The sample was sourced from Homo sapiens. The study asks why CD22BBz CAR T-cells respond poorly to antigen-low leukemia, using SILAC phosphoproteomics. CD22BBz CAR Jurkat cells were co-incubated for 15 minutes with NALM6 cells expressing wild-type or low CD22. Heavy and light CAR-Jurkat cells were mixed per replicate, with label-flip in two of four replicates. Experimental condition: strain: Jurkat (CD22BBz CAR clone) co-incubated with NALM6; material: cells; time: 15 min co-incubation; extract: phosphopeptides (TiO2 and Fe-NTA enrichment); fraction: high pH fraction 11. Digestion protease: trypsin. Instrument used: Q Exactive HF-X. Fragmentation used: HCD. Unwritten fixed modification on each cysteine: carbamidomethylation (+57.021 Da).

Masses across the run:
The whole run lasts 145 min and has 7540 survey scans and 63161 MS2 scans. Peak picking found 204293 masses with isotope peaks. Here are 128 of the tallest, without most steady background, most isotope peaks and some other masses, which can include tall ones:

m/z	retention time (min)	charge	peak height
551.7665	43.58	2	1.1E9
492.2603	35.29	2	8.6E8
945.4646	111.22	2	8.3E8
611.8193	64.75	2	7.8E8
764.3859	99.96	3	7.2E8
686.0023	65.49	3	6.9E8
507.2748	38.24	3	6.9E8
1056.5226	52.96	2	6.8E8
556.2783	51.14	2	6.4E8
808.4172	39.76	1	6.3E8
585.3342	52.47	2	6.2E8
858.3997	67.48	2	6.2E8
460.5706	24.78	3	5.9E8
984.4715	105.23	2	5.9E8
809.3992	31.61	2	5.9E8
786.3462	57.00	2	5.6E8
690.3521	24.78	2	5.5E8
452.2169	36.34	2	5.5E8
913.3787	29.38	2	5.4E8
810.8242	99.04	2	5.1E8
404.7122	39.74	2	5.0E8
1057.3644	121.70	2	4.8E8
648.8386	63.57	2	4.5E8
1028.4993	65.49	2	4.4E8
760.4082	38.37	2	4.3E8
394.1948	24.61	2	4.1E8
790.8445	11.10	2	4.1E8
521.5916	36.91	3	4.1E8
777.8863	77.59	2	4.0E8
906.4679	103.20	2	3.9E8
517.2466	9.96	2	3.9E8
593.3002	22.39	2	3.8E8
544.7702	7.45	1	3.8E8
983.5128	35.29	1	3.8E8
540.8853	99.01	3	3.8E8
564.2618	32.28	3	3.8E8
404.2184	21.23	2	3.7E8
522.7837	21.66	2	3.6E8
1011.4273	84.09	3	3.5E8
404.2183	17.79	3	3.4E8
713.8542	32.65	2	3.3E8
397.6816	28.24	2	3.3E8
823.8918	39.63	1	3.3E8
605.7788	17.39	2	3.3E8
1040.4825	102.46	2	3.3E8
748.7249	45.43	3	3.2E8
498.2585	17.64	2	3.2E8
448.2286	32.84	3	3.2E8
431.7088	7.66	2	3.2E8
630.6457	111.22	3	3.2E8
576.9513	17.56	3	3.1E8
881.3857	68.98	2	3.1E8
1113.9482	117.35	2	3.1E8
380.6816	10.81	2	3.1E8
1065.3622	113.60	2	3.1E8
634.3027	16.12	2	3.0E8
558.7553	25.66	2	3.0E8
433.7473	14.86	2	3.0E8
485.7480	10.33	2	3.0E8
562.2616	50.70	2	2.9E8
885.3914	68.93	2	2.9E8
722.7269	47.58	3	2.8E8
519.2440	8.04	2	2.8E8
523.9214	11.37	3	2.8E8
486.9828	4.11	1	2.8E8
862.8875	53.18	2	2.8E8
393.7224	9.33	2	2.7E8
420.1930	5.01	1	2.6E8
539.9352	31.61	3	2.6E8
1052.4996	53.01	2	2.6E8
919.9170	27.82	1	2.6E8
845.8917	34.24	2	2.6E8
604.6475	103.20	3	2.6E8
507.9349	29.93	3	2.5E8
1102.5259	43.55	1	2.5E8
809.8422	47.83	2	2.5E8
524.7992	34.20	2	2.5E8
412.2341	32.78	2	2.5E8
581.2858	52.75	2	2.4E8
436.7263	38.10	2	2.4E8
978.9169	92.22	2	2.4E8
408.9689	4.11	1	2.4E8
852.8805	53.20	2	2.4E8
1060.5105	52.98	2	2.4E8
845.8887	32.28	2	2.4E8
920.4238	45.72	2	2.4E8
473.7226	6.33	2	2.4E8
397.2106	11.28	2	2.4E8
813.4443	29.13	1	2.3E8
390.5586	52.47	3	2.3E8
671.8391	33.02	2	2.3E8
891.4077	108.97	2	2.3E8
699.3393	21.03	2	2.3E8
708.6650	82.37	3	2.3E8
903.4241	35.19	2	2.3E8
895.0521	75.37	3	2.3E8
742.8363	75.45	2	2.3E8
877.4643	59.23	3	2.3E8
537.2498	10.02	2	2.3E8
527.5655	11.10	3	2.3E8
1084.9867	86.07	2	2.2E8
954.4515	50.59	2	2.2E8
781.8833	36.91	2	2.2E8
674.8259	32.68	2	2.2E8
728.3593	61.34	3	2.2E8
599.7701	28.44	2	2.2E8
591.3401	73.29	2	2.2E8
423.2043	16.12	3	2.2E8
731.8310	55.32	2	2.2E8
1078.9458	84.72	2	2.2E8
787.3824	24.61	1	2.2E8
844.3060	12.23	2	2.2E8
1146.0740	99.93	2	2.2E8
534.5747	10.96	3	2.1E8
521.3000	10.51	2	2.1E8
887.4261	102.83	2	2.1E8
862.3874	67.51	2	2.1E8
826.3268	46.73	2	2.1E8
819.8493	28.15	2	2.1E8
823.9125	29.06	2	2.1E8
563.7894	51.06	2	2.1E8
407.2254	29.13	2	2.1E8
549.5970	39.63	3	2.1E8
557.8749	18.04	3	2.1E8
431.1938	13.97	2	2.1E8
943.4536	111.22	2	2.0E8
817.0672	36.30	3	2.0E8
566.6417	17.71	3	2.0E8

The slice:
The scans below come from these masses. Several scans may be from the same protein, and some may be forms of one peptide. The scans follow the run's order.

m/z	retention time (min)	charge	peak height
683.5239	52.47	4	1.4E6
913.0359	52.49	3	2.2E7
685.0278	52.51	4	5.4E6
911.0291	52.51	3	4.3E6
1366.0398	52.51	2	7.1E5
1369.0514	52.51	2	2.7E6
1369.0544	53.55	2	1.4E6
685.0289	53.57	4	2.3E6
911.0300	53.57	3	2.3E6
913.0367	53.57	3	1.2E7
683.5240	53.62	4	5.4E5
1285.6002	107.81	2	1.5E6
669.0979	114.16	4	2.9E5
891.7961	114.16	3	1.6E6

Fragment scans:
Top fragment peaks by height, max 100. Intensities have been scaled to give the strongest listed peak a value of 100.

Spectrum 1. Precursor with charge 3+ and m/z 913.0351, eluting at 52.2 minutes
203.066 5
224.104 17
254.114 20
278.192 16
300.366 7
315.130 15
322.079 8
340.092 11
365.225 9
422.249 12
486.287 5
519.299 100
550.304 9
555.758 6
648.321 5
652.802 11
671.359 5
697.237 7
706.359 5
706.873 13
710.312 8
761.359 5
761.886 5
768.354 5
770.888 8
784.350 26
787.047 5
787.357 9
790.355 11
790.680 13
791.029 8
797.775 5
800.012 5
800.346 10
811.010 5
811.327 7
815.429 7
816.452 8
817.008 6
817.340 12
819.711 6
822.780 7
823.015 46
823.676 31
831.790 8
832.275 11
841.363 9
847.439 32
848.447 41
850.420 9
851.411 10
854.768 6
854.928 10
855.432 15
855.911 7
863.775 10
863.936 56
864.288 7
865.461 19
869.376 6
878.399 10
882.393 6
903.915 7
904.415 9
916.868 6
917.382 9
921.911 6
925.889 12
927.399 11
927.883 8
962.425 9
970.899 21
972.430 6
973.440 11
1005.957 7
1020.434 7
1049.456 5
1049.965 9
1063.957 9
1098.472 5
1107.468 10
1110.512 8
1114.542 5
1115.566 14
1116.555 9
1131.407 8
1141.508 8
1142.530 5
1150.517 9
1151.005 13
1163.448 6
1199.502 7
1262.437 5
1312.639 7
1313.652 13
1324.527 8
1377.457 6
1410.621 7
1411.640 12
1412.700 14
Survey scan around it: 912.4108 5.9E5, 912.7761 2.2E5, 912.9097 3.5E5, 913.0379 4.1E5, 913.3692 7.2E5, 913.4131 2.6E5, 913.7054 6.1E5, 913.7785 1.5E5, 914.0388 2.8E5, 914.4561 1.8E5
Peaks accounted for: 365.225: y3 +PSR[Label:13C(6)], 422.249: y4 +G, 519.299: y5 +P, 787.357: y7 +S[Phospho]T, 973.440: y9 +SV, 1110.512: y10 +H, 555.758: y10(2+), 652.802: y12(2+) +GH, 710.312: y13(2+) +D, 841.363: y15(2+) +FD, 927.399: y17(2+) +GD, 970.899: y18(2+) +S, 1020.434: y19(2+) +V, 1063.957: y20(2+) +S, 1107.468: y21(2+) +S, 1199.502: y23(2+) +PS, 800.012: y23(3+), 340.092: b3 +ATS[Phospho], 869.376: y8-17, 878.399: y17-98(2+), 921.911: y18-98(2+), 1098.472: y21-18(2+), 1150.517: y23-98(2+), 1324.527: y25-18(2+), 322.079: b3-18, 800.346: y23(3+)+i
Matches: {"ATS[Phospho]PSSSVSGDFDDGHHSVS[Phospho]TPGPSR[Label:13C(6)]": "35%", "ATS[Phospho]PSSSVSGDFDDGHHSVST[Phospho]PGPSR[Label:13C(6)]": "25%", "ATS[Phospho]PSSSVSGDFDDGHHS[Phospho]VSTPGPSR[Label:13C(6)]": "20%", "another sequence or form": "20%"}
Same sequence; the site is what is uncertain.

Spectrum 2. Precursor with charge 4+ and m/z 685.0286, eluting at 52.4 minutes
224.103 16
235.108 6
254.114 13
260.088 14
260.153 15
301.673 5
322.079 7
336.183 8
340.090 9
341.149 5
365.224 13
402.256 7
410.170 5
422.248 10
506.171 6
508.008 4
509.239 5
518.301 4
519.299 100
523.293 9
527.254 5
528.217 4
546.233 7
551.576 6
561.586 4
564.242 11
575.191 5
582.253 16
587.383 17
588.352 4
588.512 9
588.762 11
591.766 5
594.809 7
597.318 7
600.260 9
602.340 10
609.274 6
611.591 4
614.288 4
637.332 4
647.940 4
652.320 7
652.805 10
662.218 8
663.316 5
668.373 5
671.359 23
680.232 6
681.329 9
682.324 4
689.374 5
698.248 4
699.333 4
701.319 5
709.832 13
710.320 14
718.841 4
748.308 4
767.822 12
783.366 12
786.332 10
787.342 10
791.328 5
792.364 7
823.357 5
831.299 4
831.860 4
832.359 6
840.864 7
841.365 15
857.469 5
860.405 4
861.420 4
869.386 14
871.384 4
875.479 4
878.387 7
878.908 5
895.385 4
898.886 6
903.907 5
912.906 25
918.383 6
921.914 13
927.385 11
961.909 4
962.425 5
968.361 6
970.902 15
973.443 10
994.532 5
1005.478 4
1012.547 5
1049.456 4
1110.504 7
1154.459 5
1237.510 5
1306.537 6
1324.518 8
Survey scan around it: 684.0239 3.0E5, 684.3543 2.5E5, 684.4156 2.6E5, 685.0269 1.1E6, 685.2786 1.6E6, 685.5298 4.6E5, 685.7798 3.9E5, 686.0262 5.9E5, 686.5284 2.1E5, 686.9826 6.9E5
Peaks accounted for: 365.224: y3 +PSR[Label:13C(6)], 422.248: y4 +G, 519.299: y5 +P, 260.153: y5(2+), 787.342: y7 +ST[Phospho], 973.443: y9 +SV, 1110.504: y10 +H, 652.805: y12(2+) +GH, 710.320: y13(2+) +D, 767.822: y14(2+) +D, 841.365: y15(2+) +F, 898.886: y16(2+) +D, 927.385: y17(2+) +G, 970.902: y18(2+) +S, 340.090: b3 +ATS[Phospho], 698.248: b7, 602.340: y6-98, 301.673: y6-98(2+), 689.374: y7-98, 869.386: y8-17, 875.479: y9-98, 718.841: y14-98(2+), 792.364: y15-98(2+), 832.359: y15-18(2+), 878.387: y17-98(2+), 918.383: y17-18(2+), 921.914: y18-98(2+), 961.909: y18-18(2+), 1324.518: y25-18(2+), 322.079: b3-18, 506.171: b5-18, 600.260: b7-98, 680.232: b7-18, 699.333: b8-98, 260.088: int SGD
Matches: {"ATS[Phospho]PSSSVSGDFDDGHHSVST[Phospho]PGPSR[Label:13C(6)]": "65%", "ATS[Phospho]PSSSVSGDFDDGHHSVS[Phospho]TPGPSR[Label:13C(6)]": "15%", "AT[Phospho]SPSSSVSGDFDDGHHSVST[Phospho]PGPSR[Label:13C(6)]": "10%", "another sequence or form": "10%"}
Same sequence; the site is what is uncertain.

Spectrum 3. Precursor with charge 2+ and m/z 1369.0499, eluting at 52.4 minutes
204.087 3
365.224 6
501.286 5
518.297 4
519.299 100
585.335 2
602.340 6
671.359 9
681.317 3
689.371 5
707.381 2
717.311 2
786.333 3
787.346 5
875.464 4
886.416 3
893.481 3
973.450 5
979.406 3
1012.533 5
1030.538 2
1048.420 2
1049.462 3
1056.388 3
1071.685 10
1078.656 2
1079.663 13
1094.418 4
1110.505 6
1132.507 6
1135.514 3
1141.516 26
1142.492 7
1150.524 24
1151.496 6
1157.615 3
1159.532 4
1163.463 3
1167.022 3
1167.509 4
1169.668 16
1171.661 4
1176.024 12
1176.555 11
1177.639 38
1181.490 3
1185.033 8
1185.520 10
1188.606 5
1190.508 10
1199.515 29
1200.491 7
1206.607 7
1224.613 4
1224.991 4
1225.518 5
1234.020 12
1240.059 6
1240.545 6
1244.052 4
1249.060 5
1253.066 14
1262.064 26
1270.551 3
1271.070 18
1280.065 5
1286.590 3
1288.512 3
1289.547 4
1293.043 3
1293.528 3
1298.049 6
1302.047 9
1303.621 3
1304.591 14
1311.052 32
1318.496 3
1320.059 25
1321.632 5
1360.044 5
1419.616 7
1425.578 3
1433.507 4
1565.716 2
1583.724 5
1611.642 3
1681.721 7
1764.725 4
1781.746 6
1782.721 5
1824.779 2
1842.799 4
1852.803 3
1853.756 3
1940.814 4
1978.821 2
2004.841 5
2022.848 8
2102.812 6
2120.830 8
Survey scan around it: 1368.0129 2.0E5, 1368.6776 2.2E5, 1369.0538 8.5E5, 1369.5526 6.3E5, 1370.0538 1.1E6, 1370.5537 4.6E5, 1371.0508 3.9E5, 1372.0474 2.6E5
Peaks accounted for: 365.224: y3 +PSR[Label:13C(6)], 519.299: y5 +PG, 787.346: y7 +ST[Phospho], 886.416: y8 +V, 973.450: y9 +S, 1110.505: y10 +H, 1304.591: y12 +GH, 1419.616: y13 +D, 1681.721: y15 +FD, 1853.756: y17 +GD, 1940.814: y18 +S, 1199.515: y23(2+), 1056.388: b11, 1318.496: b13 +FD, 1433.507: b14 +D, 501.286: y5-18, 602.340: y6-98, 689.371: y7-98, 875.464: y9-98, 1012.533: y10-98, 1206.607: y12-98, 1286.590: y12-18, 1321.632: y13-98, 1583.724: y15-98, 1842.799: y18-98, 2022.848: y19-17, 1150.524: y23-98(2+), 1190.508: y23-18(2+), 1234.020: y24-98(2+), 1852.803: b19-98, 2120.830: b21-98, 1320.059: precursor-98(2+), 1360.044: precursor-18(2+)
Matches: {"ATS[Phospho]PSSSVSGDFDDGHHSVST[Phospho]PGPSR[Label:13C(6)]": "95%"}

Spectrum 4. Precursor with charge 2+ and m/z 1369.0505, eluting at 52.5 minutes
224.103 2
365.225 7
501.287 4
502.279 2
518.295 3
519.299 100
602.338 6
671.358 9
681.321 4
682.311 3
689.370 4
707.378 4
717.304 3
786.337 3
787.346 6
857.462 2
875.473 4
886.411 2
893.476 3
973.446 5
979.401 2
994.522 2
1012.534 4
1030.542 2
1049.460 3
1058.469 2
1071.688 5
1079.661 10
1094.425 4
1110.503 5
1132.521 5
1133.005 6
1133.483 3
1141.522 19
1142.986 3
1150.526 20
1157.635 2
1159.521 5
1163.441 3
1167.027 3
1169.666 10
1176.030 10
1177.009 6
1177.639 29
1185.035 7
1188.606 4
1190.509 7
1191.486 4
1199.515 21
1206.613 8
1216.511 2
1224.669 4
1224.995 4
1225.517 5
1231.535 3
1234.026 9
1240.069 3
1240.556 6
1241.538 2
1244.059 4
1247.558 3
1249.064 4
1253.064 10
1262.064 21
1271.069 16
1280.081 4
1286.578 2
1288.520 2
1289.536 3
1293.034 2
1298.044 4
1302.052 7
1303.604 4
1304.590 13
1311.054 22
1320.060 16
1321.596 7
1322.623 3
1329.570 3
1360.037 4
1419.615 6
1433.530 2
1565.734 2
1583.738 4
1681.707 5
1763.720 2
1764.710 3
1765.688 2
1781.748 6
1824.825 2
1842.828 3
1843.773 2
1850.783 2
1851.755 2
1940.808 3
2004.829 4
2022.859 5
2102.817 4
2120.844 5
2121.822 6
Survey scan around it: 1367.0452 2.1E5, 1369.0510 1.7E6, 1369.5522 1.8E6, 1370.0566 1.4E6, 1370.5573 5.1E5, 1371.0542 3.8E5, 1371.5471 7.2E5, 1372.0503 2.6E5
The same precursor as scan 3 and at about the same time. Recurring here: scan 3's y8, y9, y10, y12, y13, y15, y18 and y23(2+).
Peaks accounted for: 365.225: y3 +PSR[Label:13C(6)], 519.299: y5 +PG, 787.346: y7 +ST[Phospho], 886.411: y8 +V, 973.446: y9 +S, 1110.503: y10 +H, 1247.558: y11 +H, 1304.590: y12 +G, 1419.615: y13 +D, 1681.707: y15 +FD, 1940.808: y18 +SGD, 1199.515: y23(2+), 1433.530: b14, 501.287: y5-18, 502.279: y5-17, 602.338: y6-98, 682.311: y6-18, 689.370: y7-98, 875.473: y9-98, 1012.534: y10-98, 1206.613: y12-98, 1286.578: y12-18, 1583.738: y15-98, 1842.828: y18-98, 1058.469: y21-98(2+), 1150.526: y23-98(2+), 1190.509: y23-18(2+), 1234.026: y24-98(2+), 2120.844: b21-98, 1320.060: precursor-98(2+), 1360.037: precursor-18(2+)
Matches: {"ATS[Phospho]PSSSVSGDFDDGHHSVST[Phospho]PGPSR[Label:13C(6)]": "95%"}

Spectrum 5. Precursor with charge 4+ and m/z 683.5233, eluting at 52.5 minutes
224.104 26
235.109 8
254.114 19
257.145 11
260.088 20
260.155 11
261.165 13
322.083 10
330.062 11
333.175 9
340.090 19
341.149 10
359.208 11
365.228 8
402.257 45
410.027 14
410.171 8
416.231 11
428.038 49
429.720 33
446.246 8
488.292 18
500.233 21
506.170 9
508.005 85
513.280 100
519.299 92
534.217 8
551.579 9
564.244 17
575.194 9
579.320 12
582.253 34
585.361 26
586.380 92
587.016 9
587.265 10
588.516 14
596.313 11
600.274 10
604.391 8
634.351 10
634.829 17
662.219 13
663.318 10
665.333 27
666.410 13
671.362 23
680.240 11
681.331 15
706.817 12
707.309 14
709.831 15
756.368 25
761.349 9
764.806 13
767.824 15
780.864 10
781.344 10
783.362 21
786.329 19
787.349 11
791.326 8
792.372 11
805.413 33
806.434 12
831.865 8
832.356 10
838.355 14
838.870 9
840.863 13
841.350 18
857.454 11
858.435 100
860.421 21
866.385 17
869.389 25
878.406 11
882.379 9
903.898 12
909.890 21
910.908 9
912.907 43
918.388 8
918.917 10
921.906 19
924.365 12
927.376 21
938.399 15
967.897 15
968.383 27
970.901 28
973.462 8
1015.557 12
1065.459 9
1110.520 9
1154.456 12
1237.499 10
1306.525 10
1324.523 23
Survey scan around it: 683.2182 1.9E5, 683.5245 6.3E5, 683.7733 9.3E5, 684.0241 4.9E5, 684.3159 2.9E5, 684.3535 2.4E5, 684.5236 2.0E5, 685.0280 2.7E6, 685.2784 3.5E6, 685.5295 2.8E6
Peaks accounted for: 359.208: y3 +PSR, 416.231: y4 +G, 513.280: y5 +P, 257.145: y5(2+), 781.344: y7 +S[Phospho]T, 707.309: y13(2+), 764.806: y14(2+) +D, 838.355: y15(2+) +F, 924.365: y17(2+) +GD, 967.897: y18(2+) +S, 340.090: b3 +ATS[Phospho], 596.313: y6-18, 918.917: y18-98(2+), 322.083: b3-18, 506.170: b5-18, 600.274: b7-98, 680.240: b7-18
Matches: {"ATS[Phospho]PSSSVSGDFDDGHHSVS[Phospho]TPGPSR": "30%", "ATS[Phospho]PSSSVSGDFDDGHHSVST[Phospho]PGPSR": "25%", "ATS[Phospho]PSSSVSGDFDDGHHS[Phospho]VSTPGPSR": "15%", "another sequence or form": "30%"}
Same sequence; the site is what is uncertain.

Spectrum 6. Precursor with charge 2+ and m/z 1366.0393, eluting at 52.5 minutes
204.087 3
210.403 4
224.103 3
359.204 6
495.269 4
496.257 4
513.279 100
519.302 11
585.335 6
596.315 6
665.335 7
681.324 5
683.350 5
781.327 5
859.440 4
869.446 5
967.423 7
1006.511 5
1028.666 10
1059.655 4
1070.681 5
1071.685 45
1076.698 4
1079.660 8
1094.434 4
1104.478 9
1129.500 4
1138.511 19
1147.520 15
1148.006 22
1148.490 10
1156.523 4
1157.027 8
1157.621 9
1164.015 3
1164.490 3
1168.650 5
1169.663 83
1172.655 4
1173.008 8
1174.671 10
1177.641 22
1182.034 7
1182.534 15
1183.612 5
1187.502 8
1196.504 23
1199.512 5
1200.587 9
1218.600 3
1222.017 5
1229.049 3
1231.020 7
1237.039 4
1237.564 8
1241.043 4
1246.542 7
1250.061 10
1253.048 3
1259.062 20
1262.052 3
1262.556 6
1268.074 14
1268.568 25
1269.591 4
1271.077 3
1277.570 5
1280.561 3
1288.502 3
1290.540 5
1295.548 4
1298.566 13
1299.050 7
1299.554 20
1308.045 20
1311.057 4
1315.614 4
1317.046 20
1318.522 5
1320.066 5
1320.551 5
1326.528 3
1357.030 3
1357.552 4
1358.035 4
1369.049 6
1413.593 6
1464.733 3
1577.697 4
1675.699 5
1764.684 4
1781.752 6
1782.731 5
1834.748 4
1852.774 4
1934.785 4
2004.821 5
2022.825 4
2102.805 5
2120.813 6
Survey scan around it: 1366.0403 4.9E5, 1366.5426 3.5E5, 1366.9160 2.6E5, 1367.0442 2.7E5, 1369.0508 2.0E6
Relative to scan 3, this peptide measures about 6.02 Da lighter. Moved by the same mass: scan 3's y3 to 359.204, y5 to 513.279, y7 to 781.327, y9 to 967.423, y10 to 1104.478.
Peaks accounted for: 359.204: y3 +PSR, 513.279: y5 +PG, 781.327: y7 +ST[Phospho], 967.423: y9 +SV, 1104.478: y10 +H, 1298.566: y12 +GH, 1413.593: y13 +D, 1675.699: y15 +FD, 1934.785: y18 +SGD, 1196.504: y23(2+), 1764.684: b17, 495.269: y5-18, 496.257: y5-17, 596.315: y6-98, 683.350: y7-98, 869.446: y9-98, 1006.511: y10-98, 1200.587: y12-98, 1280.561: y12-18, 1315.614: y13-98, 1577.697: y15-98, 1147.520: y23-98(2+), 1187.502: y23-18(2+), 1231.020: y24-98(2+), 1852.774: b19-98, 2120.813: b21-98, 1317.046: precursor-98(2+), 1357.030: precursor-18(2+)
Matches: {"ATS[Phospho]PSSSVSGDFDDGHHSVST[Phospho]PGPSR": "85%", "another sequence or form": "15%"}

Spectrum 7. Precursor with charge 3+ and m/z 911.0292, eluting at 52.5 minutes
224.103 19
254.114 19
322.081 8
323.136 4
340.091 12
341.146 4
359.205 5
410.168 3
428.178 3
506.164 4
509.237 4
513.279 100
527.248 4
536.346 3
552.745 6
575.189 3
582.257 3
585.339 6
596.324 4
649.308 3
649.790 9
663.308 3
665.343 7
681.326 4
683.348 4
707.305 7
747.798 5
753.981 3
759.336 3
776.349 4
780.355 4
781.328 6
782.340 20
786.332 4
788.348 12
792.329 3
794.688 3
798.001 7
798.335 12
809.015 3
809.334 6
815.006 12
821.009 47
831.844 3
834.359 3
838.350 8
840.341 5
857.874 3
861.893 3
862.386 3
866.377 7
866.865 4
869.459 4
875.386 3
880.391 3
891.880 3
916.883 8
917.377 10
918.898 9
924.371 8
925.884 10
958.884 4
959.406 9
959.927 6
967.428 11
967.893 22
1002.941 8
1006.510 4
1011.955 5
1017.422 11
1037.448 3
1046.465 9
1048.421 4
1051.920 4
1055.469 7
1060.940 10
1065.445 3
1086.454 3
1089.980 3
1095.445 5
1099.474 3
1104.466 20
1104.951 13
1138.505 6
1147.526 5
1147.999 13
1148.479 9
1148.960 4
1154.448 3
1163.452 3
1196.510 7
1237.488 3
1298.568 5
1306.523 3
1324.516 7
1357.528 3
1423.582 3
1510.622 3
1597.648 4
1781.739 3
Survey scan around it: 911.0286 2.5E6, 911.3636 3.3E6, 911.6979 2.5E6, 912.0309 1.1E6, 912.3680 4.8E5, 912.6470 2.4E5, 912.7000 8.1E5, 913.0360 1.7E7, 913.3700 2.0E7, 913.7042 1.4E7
Same neutral mass as scan 6, at another charge and at about the same time. Recurring here: scan 6's y3, y5, y7, y9, y12 and y23(2+).
Peaks accounted for: 359.205: y3 +PSR, 513.279: y5 +PG, 781.328: y7 +ST[Phospho], 880.391: y8 +V, 967.428: y9 +S, 552.745: y10(2+) +H, 1298.568: y12 +GH, 649.790: y12(2+), 707.305: y13(2+) +D, 838.350: y15(2+) +FD, 924.371: y17(2+) +GD, 967.893: y18(2+) +S, 1017.422: y19(2+) +V, 1060.940: y20(2+) +S, 1196.510: y23(2+) +PSS, 798.001: y23(3+), 340.091: b3 +ATS[Phospho], 596.324: y6-98, 683.348: y7-98, 862.386: y8-18, 869.459: y9-98, 1006.510: y10-98, 1510.622: y14-18, 875.386: y17-98(2+), 918.898: y18-98(2+), 958.884: y18-18(2+), 1011.955: y20-98(2+), 1055.469: y21-98(2+), 1095.445: y21-18(2+), 1147.526: y23-98(2+), 322.081: b3-18, 506.164: b5-18, 798.335: y23(3+)+i
Matches: {"ATS[Phospho]PSSSVSGDFDDGHHSVST[Phospho]PGPSR": "70%", "ATS[Phospho]PSSSVSGDFDDGHHSVS[Phospho]TPGPSR": "15%", "AT[Phospho]SPSSSVSGDFDDGHHSVST[Phospho]PGPSR": "10%"}
Same sequence; the site is what is uncertain.

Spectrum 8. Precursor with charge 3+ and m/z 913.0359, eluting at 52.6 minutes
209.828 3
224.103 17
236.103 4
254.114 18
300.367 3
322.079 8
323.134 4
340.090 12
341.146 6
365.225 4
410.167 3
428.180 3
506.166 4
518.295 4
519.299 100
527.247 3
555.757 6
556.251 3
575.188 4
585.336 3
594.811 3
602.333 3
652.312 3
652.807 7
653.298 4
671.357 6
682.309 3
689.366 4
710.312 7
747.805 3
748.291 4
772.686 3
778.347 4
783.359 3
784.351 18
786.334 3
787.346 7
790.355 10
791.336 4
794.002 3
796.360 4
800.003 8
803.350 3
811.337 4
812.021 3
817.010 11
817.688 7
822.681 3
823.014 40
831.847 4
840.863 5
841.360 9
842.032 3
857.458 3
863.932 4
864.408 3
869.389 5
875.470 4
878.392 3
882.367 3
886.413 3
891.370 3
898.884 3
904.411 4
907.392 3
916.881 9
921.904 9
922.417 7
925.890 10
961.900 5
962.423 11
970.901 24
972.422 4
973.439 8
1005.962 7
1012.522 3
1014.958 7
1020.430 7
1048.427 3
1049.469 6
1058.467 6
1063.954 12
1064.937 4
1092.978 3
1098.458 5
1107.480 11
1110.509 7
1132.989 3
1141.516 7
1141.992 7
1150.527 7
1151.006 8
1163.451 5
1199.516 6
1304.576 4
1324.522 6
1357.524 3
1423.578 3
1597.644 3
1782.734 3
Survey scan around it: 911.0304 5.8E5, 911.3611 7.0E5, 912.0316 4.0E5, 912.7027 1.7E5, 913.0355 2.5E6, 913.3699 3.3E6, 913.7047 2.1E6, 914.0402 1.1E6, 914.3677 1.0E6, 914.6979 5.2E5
The same neutral mass as scan 4, at another charge and at about the same time. Shared peaks include scan 4's y3, y5, y7, y8, y9, y10, y12 and y23(2+).
Peaks accounted for: 365.225: y3 +PSR[Label:13C(6)], 519.299: y5 +PG, 787.346: y7 +ST[Phospho], 886.413: y8 +V, 973.439: y9 +S, 1110.509: y10 +H, 555.757: y10(2+), 1304.576: y12 +GH, 652.807: y12(2+), 710.312: y13(2+) +D, 841.360: y15(2+) +FD, 898.884: y16(2+) +D, 970.901: y18(2+) +SG, 1020.430: y19(2+) +V, 1063.954: y20(2+) +S, 1107.480: y21(2+) +S, 1199.516: y23(2+) +PS, 340.090: b3 +ATS[Phospho], 602.333: y6-98, 682.309: y6-18, 689.366: y7-98, 869.389: y8-17, 875.470: y9-98, 1012.522: y10-98, 878.392: y17-98(2+), 921.904: y18-98(2+), 961.900: y18-18(2+), 1014.958: y20-98(2+), 1058.467: y21-98(2+), 1098.458: y21-18(2+), 1141.992: y22-18(2+), 1150.527: y23-98(2+), 1324.522: y25-18(2+), 322.079: b3-18, 506.166: b5-18
Matches: {"ATS[Phospho]PSSSVSGDFDDGHHSVST[Phospho]PGPSR[Label:13C(6)]": "70%", "ATS[Phospho]PSSSVSGDFDDGHHSVS[Phospho]TPGPSR[Label:13C(6)]": "15%", "AT[Phospho]SPSSSVSGDFDDGHHSVST[Phospho]PGPSR[Label:13C(6)]": "10%"}
Same sequence; the site is what is uncertain.

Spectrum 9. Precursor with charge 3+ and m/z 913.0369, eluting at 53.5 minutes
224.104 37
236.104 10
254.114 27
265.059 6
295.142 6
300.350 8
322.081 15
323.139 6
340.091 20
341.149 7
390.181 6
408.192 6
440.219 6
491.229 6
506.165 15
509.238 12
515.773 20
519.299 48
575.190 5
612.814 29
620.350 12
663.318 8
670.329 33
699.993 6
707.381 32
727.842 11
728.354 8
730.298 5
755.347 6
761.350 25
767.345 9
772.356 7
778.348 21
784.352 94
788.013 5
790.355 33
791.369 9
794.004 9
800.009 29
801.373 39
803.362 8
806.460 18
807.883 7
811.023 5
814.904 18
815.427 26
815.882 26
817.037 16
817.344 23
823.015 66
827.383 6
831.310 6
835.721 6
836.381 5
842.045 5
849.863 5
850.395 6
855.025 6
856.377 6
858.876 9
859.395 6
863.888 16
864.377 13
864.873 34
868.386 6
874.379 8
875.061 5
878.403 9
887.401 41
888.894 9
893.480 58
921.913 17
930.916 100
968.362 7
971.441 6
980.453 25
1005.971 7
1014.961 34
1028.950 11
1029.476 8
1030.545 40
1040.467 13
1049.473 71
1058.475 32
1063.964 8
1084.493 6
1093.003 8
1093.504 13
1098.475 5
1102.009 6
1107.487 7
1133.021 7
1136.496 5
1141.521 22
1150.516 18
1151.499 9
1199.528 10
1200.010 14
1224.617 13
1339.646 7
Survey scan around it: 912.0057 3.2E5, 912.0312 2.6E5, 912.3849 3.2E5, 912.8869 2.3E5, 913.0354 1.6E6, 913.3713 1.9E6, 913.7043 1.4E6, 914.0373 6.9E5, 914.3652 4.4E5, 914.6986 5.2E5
Peaks accounted for: 519.299: y5, 620.350: y6 +T, 707.381: y7 +S, 893.480: y9 +SV, 1030.545: y10 +H, 515.773: y10(2+), 1224.617: y12 +GH, 612.814: y12(2+), 1339.646: y13 +D, 670.329: y13(2+), 727.842: y14(2+) +D, 801.373: y15(2+) +F, 887.401: y17(2+) +GD, 930.916: y18(2+) +S, 980.453: y19(2+) +V, 1063.964: y20(2+) +S[Phospho], 800.009: y23(3+) +PSS, 340.091: b3 +ATS[Phospho], 878.403: y17-18(2+), 921.913: y18-18(2+), 971.441: y19-18(2+), 1014.961: y20-98(2+), 1058.475: y21-98(2+), 1098.475: y21-18(2+), 1150.516: y23-98(2+), 322.081: b3-18, 506.165: b5-18, 265.059: int S[Phospho]P
Matches: {"ATS[Phospho]PSSS[Phospho]VSGDFDDGHHSVSTPGPSR[Label:13C(6)]": "75%", "ATS[Phospho]PSSSVS[Phospho]GDFDDGHHSVSTPGPSR[Label:13C(6)]": "10%", "AT[Phospho]SPSSS[Phospho]VSGDFDDGHHSVSTPGPSR[Label:13C(6)]": "10%"}
Same sequence; the site is what is uncertain.

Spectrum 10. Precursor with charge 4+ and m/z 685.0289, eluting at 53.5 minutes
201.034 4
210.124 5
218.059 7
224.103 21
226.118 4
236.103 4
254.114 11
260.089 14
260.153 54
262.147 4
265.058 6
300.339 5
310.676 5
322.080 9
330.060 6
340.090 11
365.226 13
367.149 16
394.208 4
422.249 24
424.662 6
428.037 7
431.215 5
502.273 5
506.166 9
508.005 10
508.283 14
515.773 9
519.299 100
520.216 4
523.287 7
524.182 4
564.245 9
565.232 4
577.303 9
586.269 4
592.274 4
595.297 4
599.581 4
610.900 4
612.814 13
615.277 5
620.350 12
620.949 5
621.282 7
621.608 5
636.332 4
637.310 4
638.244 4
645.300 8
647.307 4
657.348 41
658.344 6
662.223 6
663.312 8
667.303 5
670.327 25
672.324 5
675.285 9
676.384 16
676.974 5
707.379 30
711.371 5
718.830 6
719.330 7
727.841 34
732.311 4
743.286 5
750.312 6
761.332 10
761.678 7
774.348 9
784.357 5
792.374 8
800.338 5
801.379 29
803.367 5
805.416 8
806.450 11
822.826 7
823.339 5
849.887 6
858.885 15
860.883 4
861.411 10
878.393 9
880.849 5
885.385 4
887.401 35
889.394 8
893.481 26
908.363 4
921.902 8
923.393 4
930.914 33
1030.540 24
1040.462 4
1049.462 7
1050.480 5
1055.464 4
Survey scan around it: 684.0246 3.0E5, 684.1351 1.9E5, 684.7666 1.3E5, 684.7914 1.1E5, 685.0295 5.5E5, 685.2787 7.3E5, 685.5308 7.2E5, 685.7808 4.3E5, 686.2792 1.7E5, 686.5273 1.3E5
Peaks accounted for: 365.226: y3 +PSR[Label:13C(6)], 422.249: y4 +G, 519.299: y5 +P, 260.153: y5(2+), 620.350: y6 +T, 310.676: y6(2+), 707.379: y7 +S, 806.450: y8 +V, 893.481: y9 +S, 1030.540: y10 +H, 515.773: y10(2+), 612.814: y12(2+) +GH, 670.327: y13(2+) +D, 727.841: y14(2+) +D, 801.379: y15(2+) +F, 858.885: y16(2+) +D, 887.401: y17(2+) +G, 930.914: y18(2+) +S, 620.949: y18(3+), 502.273: y5-17, 718.830: y14-18(2+), 719.330: y14-17(2+), 792.374: y15-18(2+), 849.887: y16-18(2+), 878.393: y17-18(2+), 921.902: y18-18(2+), 322.080: b3-98, 506.166: b5-98, 260.089: int SGD, 265.058: int S[Phospho]P, 621.282: y18(3+)+i
Matches: {"AT[Phospho]S[Phospho]PSSSVSGDFDDGHHSVSTPGPSR[Label:13C(6)]": "25%", "ATS[Phospho]PS[Phospho]SSVSGDFDDGHHSVSTPGPSR[Label:13C(6)]": "25%", "ATS[Phospho]PSS[Phospho]SVSGDFDDGHHSVSTPGPSR[Label:13C(6)]": "20%", "ATS[Phospho]PSSS[Phospho]VSGDFDDGHHSVSTPGPSR[Label:13C(6)]": "20%", "another sequence or form": "10%"}
Same sequence; the site is what is uncertain.

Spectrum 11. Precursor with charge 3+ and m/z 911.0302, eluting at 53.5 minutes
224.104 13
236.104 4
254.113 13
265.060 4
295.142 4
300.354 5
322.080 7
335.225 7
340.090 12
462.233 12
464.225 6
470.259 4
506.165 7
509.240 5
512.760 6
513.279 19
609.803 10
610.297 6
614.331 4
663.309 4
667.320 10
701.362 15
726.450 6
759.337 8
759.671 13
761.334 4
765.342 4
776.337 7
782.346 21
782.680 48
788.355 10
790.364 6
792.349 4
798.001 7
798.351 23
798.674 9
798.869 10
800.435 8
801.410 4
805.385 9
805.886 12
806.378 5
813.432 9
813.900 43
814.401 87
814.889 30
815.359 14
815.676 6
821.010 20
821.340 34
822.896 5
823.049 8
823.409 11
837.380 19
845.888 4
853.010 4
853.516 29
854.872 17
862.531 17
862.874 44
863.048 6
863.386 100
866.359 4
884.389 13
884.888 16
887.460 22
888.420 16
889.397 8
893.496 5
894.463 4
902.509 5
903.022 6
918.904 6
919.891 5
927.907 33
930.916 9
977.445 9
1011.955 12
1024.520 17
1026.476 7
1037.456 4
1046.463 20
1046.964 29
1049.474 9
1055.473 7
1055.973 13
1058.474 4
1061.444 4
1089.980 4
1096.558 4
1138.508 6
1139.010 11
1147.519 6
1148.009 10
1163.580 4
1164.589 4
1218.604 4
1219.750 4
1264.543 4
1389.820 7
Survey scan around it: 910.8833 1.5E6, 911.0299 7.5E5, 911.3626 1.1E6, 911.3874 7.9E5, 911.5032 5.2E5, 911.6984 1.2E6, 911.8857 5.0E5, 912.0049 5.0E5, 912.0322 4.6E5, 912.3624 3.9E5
Peaks accounted for: 513.279: y5, 614.331: y6 +T, 701.362: y7 +S, 800.435: y8 +V, 887.460: y9 +S, 1024.520: y10 +H, 512.760: y10(2+), 1218.604: y12 +GH, 609.803: y12(2+), 667.320: y13(2+) +D, 798.351: y15(2+) +FD, 884.389: y17(2+) +GD, 927.907: y18(2+) +S, 977.445: y19(2+) +V, 798.001: y23(3+), 340.090: b3 +ATS[Phospho], 918.904: y18-18(2+), 1011.955: y20-98(2+), 1055.473: y21-98(2+), 1147.519: y23-98(2+), 322.080: b3-18, 506.165: b5-18, 884.888: y17(2+)+i, 1055.973: y21-98(2+)+i
Matches: {"ATS[Phospho]PSSS[Phospho]VSGDFDDGHHSVSTPGPSR": "70%", "AT[Phospho]SPSSS[Phospho]VSGDFDDGHHSVSTPGPSR": "10%", "ATS[Phospho]PSS[Phospho]SVSGDFDDGHHSVSTPGPSR": "10%"}
Same sequence; the site is what is uncertain.

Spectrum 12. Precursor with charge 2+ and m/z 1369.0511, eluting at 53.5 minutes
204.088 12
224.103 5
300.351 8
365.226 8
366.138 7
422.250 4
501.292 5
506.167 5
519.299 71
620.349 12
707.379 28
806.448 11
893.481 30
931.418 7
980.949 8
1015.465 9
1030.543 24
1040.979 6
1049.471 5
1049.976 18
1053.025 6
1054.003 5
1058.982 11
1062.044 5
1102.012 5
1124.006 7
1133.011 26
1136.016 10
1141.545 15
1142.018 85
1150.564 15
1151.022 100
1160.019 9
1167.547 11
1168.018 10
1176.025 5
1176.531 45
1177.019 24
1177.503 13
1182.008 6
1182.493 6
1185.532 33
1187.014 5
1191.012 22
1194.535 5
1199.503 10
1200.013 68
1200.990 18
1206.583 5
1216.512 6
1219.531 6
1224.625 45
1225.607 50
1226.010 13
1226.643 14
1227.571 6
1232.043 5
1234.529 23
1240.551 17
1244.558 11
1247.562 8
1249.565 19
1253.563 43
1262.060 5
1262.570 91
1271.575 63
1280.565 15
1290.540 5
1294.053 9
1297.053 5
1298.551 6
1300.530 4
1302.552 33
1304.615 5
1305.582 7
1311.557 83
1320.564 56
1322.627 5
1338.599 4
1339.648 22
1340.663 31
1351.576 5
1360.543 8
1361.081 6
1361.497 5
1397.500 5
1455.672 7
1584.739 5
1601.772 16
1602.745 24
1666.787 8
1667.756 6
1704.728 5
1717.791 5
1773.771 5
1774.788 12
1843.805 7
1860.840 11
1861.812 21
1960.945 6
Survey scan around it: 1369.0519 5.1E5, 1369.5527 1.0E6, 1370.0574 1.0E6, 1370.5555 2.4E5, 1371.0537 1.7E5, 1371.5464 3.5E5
Peaks accounted for: 365.226: y3 +PSR[Label:13C(6)], 422.250: y4 +G, 519.299: y5 +P, 620.349: y6 +T, 707.379: y7 +S, 806.448: y8 +V, 893.481: y9 +S, 1030.543: y10 +H, 1224.625: y12 +GH, 1339.648: y13 +D, 1773.771: y17, 1860.840: y18 +S, 1199.503: y23(2+), 501.292: y5-18, 1150.564: y11-17, 1322.627: y13-17, 1584.739: y15-17, 1843.805: y18-17, 1015.465: y20-17(2+), 1058.982: y21-17(2+), 1102.012: y22-98(2+), 1191.012: y23-17(2+), 506.167: b5-98, 1360.543: precursor-17(2+), 1340.663: y13+i
Matches: {"ATS[Phospho]PS[Phospho]SSVSGDFDDGHHSVSTPGPSR[Label:13C(6)]": "35%", "ATS[Phospho]PSS[Phospho]SVSGDFDDGHHSVSTPGPSR[Label:13C(6)]": "15%", "AT[Phospho]SPS[Phospho]SSVSGDFDDGHHSVSTPGPSR[Label:13C(6)]": "10%", "AT[Phospho]S[Phospho]PSSSVSGDFDDGHHSVSTPGPSR[Label:13C(6)]": "10%", "another sequence or form": "30%"}
Same sequence; the site is what is uncertain.

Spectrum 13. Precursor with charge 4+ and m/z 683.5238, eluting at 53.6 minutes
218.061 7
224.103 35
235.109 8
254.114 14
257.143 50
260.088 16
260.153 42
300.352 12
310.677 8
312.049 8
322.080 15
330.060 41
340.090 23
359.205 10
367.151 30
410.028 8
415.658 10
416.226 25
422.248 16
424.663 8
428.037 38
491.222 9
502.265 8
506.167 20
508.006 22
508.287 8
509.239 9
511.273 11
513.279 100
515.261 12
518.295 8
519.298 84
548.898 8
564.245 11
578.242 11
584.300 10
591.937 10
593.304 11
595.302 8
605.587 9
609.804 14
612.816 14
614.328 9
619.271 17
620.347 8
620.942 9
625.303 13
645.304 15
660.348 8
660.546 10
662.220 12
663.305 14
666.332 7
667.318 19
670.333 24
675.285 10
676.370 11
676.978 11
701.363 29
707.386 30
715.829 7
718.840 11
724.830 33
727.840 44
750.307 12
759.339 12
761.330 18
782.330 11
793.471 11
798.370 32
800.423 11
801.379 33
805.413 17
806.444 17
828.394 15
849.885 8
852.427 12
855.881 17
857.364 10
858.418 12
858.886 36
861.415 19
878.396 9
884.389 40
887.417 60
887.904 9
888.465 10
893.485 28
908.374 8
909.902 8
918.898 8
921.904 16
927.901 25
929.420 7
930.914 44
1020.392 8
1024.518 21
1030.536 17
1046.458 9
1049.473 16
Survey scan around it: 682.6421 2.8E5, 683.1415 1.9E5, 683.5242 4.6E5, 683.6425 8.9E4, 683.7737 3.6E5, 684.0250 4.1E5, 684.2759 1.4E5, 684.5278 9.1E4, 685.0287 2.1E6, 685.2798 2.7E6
Peaks accounted for: 359.205: y3 +PSR, 416.226: y4 +G, 513.279: y5 +P, 257.143: y5(2+), 614.328: y6 +T, 701.363: y7 +S, 800.423: y8 +V, 1024.518: y10 +HS, 609.804: y12(2+) +GH, 667.318: y13(2+) +D, 724.830: y14(2+) +D, 798.370: y15(2+) +F, 855.881: y16(2+) +D, 884.389: y17(2+) +G, 927.901: y18(2+) +S, 715.829: y14-18(2+), 918.898: y18-18(2+), 322.080: b3-98, 506.167: b5-98, 260.088: int SGD
Matches: {"AT[Phospho]S[Phospho]PSSSVSGDFDDGHHSVSTPGPSR": "35%", "ATS[Phospho]PS[Phospho]SSVSGDFDDGHHSVSTPGPSR": "20%", "ATS[Phospho]PSSS[Phospho]VSGDFDDGHHSVSTPGPSR": "15%", "ATS[Phospho]PSS[Phospho]SVSGDFDDGHHSVSTPGPSR": "10%", "another sequence or form": "20%"}
Same sequence; the site is what is uncertain.

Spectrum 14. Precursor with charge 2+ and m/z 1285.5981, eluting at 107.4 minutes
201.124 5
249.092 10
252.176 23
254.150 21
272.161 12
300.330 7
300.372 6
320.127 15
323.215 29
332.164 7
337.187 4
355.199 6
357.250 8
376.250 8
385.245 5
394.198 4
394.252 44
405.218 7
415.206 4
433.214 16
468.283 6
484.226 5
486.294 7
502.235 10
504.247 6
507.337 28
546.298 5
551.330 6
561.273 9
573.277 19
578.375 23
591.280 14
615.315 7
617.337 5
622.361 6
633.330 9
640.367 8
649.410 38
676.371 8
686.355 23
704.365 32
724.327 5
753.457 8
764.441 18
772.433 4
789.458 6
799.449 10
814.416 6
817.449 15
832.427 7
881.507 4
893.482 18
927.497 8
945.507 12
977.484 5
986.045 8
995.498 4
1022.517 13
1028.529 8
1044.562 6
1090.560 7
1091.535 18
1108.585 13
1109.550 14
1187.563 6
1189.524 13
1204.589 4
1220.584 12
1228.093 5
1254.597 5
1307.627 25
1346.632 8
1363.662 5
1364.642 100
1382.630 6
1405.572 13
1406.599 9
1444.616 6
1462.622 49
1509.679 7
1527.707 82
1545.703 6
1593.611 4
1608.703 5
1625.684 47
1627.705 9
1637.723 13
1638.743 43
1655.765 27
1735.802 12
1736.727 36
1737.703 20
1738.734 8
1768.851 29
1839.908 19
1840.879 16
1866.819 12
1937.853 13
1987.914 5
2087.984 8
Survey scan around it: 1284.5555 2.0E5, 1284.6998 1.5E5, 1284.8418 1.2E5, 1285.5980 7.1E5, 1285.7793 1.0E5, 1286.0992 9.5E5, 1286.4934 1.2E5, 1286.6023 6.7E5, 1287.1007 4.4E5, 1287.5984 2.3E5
Peaks accounted for: 252.176: y2 +AR[Label:13C(6)], 323.215: y3 +A, 394.252: y4 +A, 507.337: y5 +L, 578.375: y6 +A, 649.410: y7 +A, 764.441: y8 +D, 893.482: y9 +E, 1022.517: y10 +E, 1189.524: y11 +S[Phospho], 1462.622: y14 +GSE, 1625.684: y15 +Y, 1866.819: y17 +LQ, 1937.853: y18 +A, 201.124: b2 +LS, 272.161: b3 +A, 385.245: b4 +I, 486.294: b5 +T, 633.330: b6 +M[Oxidation], 704.365: b7 +A, 817.449: b8 +L, 945.507: b9 +Q, 1108.585: b10 +Y, 1220.584: y12-98, 1307.627: y13-98, 1444.616: y14-18, 1527.707: y15-98, 1655.765: y16-98, 1736.727: y16-17, 1768.851: y17-98, 1839.908: y18-98, 2087.984: y20-98, 254.150: b3-18, 468.283: b5-18, 615.315: b6-18, 640.367: b7-64, 686.355: b7-18, 753.457: b8-64, 799.449: b8-18, 881.507: b9-64, 927.497: b9-18, 1090.560: b10-18, 1091.535: b10-17, 1363.662: b13-18, 1364.642: b13-17, 357.250: a4, 676.371: a7, 789.458: a8, 249.092: int TM[Oxidation], 320.127: int TM[Oxidation]A, 332.164: int M[Oxidation]AL, 405.218: int LQY, 433.214: int AITM[Oxidation]
Matches: {"LSAITM[Oxidation]ALQYGSES[Phospho]EEDAALAAAR[Label:13C(6)]": "95%"}

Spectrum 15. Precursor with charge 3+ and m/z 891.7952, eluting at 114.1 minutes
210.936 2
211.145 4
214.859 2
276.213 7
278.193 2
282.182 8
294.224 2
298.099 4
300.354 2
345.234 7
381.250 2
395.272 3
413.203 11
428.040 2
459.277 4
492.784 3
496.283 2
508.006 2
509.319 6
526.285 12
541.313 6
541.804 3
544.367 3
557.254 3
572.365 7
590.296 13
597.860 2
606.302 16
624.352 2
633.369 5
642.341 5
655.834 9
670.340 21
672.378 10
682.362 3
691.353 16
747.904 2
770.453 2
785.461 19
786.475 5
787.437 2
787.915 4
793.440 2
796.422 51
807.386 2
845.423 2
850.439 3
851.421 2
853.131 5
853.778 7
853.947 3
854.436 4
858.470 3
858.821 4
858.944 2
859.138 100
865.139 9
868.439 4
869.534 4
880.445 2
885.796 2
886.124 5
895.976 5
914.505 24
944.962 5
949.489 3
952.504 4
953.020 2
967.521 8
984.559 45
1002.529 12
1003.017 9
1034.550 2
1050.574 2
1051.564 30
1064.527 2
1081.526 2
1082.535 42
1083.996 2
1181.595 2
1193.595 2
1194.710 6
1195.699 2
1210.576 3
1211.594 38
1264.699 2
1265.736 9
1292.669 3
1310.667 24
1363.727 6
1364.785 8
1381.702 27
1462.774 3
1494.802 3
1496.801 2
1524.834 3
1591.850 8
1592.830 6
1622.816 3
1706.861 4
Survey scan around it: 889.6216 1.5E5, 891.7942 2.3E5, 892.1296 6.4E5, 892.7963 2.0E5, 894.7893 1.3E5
Peaks accounted for: 294.224: y2 +IR[Label:13C(6)], 395.272: y3 +T, 509.319: y4 +N, 672.378: y5 +Y, 785.461: y6 +L, 914.505: y7 +E, 1051.564: y8 +H, 526.285: y8(2+), 1211.594: y9 +C, 606.302: y9(2+), 1310.667: y10 +V, 655.834: y10(2+), 1381.702: y11 +A, 691.353: y11(2+), 1494.802: y12 +I, 747.904: y12(2+), 1591.850: y13 +P, 796.422: y13(2+), 1706.861: y14 +D, 853.947: y14(2+), 1002.529: y17(2+) +PTV, 276.213: b2 +R[Label:13C(6)]L, 557.254: b4 +S[Phospho]N, 670.340: b5 +L, 868.439: b7 +PT, 967.521: b8 +V, 1082.535: b9 +D, 590.296: b10(2+) +P, 1292.669: b11 +I, 1363.727: b12 +A, 682.362: b12(2+), 1462.774: b13 +V, 1622.816: b14 +C, 880.445: b15(2+) +H, 944.962: b16(2+) +E, 1034.550: y8-17, 1193.595: y9-18, 787.915: y13-17(2+), 845.423: y14-17(2+), 345.234: b3-98, 459.277: b4-98, 572.365: b5-98, 770.453: b7-98, 850.439: b7-18, 851.421: b7-17, 869.534: b8-98, 949.489: b8-18, 984.559: b9-98, 1064.527: b9-18, 492.784: b9-98(2+), 541.313: b10-98(2+), 1194.710: b11-98, 597.860: b11-98(2+), 1265.736: b12-98, 633.369: b12-98(2+), 1364.785: b13-98, 1524.834: b14-98, 895.976: b16-98(2+), 952.504: b17-98(2+), 642.341: a5, 859.138: precursor-98(3+), 885.796: precursor-18(3+), 886.124: precursor-17(3+), 211.145: int LP, 282.182: int PIA, 298.099: int CH, 381.250: int PIAV, 413.203: int PTVD
Matches: {"R[Label:13C(6)]LS[Phospho]NLPTVDPIAVCHELYNTIR[Label:13C(6)]": "99%"}

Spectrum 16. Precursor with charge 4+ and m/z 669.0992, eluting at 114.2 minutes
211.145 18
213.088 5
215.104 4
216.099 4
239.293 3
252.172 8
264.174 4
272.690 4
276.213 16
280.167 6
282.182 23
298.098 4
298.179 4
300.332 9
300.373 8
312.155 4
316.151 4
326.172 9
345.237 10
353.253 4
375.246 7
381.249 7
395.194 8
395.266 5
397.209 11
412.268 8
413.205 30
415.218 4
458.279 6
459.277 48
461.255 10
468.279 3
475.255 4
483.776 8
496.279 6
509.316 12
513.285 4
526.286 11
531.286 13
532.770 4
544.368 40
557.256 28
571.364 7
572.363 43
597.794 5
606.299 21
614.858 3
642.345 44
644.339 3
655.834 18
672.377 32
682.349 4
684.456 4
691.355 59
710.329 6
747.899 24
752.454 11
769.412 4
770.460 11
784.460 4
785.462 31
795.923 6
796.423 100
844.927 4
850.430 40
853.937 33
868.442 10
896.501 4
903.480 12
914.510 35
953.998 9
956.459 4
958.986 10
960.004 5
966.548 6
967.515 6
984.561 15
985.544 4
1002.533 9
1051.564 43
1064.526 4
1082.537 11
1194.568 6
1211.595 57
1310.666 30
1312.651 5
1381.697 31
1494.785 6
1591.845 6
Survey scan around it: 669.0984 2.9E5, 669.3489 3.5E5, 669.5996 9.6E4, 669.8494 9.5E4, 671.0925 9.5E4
The same neutral mass as scan 15, at another charge and at about the same time. The peaks in common include scan 15's y11, y11(2+), y12, y12(2+), y13, y13(2+), y14(2+) and y17(2+).
Peaks accounted for: 395.266: y3 +TIR[Label:13C(6)], 509.316: y4 +N, 672.377: y5 +Y, 785.462: y6 +L, 914.510: y7 +E, 1051.564: y8 +H, 526.286: y8(2+), 1211.595: y9 +C, 606.299: y9(2+), 1310.666: y10 +V, 655.834: y10(2+), 1381.697: y11 +A, 691.355: y11(2+), 1494.785: y12 +I, 747.899: y12(2+), 1591.845: y13 +P, 796.423: y13(2+), 531.286: y13(3+), 853.937: y14(2+) +D, 903.480: y15(2+) +V, 953.998: y16(2+) +T, 1002.533: y17(2+) +P, 276.213: b2 +R[Label:13C(6)]L, 557.256: b4 +S[Phospho]N, 868.442: b7 +LPT, 967.515: b8 +V, 1082.537: b9 +D, 896.501: y7-18, 1194.568: y9-17, 597.794: y9-17(2+), 844.927: y14-18(2+), 345.237: b3-98, 459.277: b4-98, 572.363: b5-98, 770.460: b7-98, 850.430: b7-18, 475.255: b8-18(2+), 984.561: b9-98, 1064.526: b9-18, 532.770: b9-18(2+), 415.218: a3, 211.145: int LP, 213.088: int DP, 215.104: int VD, 216.099: int NT, 280.167: int PTV-18, 282.182: int PIA, 298.098: int CH, 298.179: int PTV, 312.155: int VDP, 316.151: int TVD, 326.172: int DPI, 381.249: int PIAV, 397.209: int DPIA, 413.205: int PTVD
Matches: {"R[Label:13C(6)]LS[Phospho]NLPTVDPIAVCHELYNTIR[Label:13C(6)]": "99%"}

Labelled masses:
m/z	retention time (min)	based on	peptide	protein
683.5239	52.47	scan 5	ATS[Phospho]PSSSVSGDFDDGHHSVS[Phospho]TPGPSR (only a guess)	PBRM1, if the peptide is right
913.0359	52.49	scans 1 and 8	ATS[Phospho]PSSSVSGDFDDGHHSVST[Phospho]PGPSR[Label:13C(6)] (site uncertain)	PBRM1
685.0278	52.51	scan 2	ATS[Phospho]PSSSVSGDFDDGHHSVST[Phospho]PGPSR[Label:13C(6)] (site uncertain)	PBRM1
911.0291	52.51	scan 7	ATS[Phospho]PSSSVSGDFDDGHHSVST[Phospho]PGPSR (site uncertain)	PBRM1
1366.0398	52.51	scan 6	ATS[Phospho]PSSSVSGDFDDGHHSVST[Phospho]PGPSR	PBRM1
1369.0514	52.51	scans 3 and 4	ATS[Phospho]PSSSVSGDFDDGHHSVST[Phospho]PGPSR[Label:13C(6)]	PBRM1
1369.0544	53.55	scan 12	ATS[Phospho]PS[Phospho]SSVSGDFDDGHHSVSTPGPSR[Label:13C(6)] (only a guess)	PBRM1, if the peptide is right
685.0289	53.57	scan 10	AT[Phospho]S[Phospho]PSSSVSGDFDDGHHSVSTPGPSR[Label:13C(6)] (site uncertain)	PBRM1
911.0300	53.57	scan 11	ATS[Phospho]PSSS[Phospho]VSGDFDDGHHSVSTPGPSR (site uncertain)	PBRM1
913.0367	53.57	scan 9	ATS[Phospho]PSSS[Phospho]VSGDFDDGHHSVSTPGPSR[Label:13C(6)] (site uncertain)	PBRM1
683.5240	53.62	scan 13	AT[Phospho]S[Phospho]PSSSVSGDFDDGHHSVSTPGPSR (site uncertain)	PBRM1
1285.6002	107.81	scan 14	LSAITM[Oxidation]ALQYGSES[Phospho]EEDAALAAAR[Label:13C(6)]	PBRM1
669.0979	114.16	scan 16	R[Label:13C(6)]LS[Phospho]NLPTVDPIAVCHELYNTIR[Label:13C(6)]	PBRM1
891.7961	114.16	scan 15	R[Label:13C(6)]LS[Phospho]NLPTVDPIAVCHELYNTIR[Label:13C(6)]	PBRM1

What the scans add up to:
- Scans 1, 2, 3, 4, 6, 7, 8, 9, 10, 11, 13, 14, 15 and 16: 3 peptides of Protein polybromo-1 (PBRM1, Q86U86). These scans cover residues 8-33, 37-58 and 342-365 of its 1689 residues. Scans 5 and 12 may belong here too.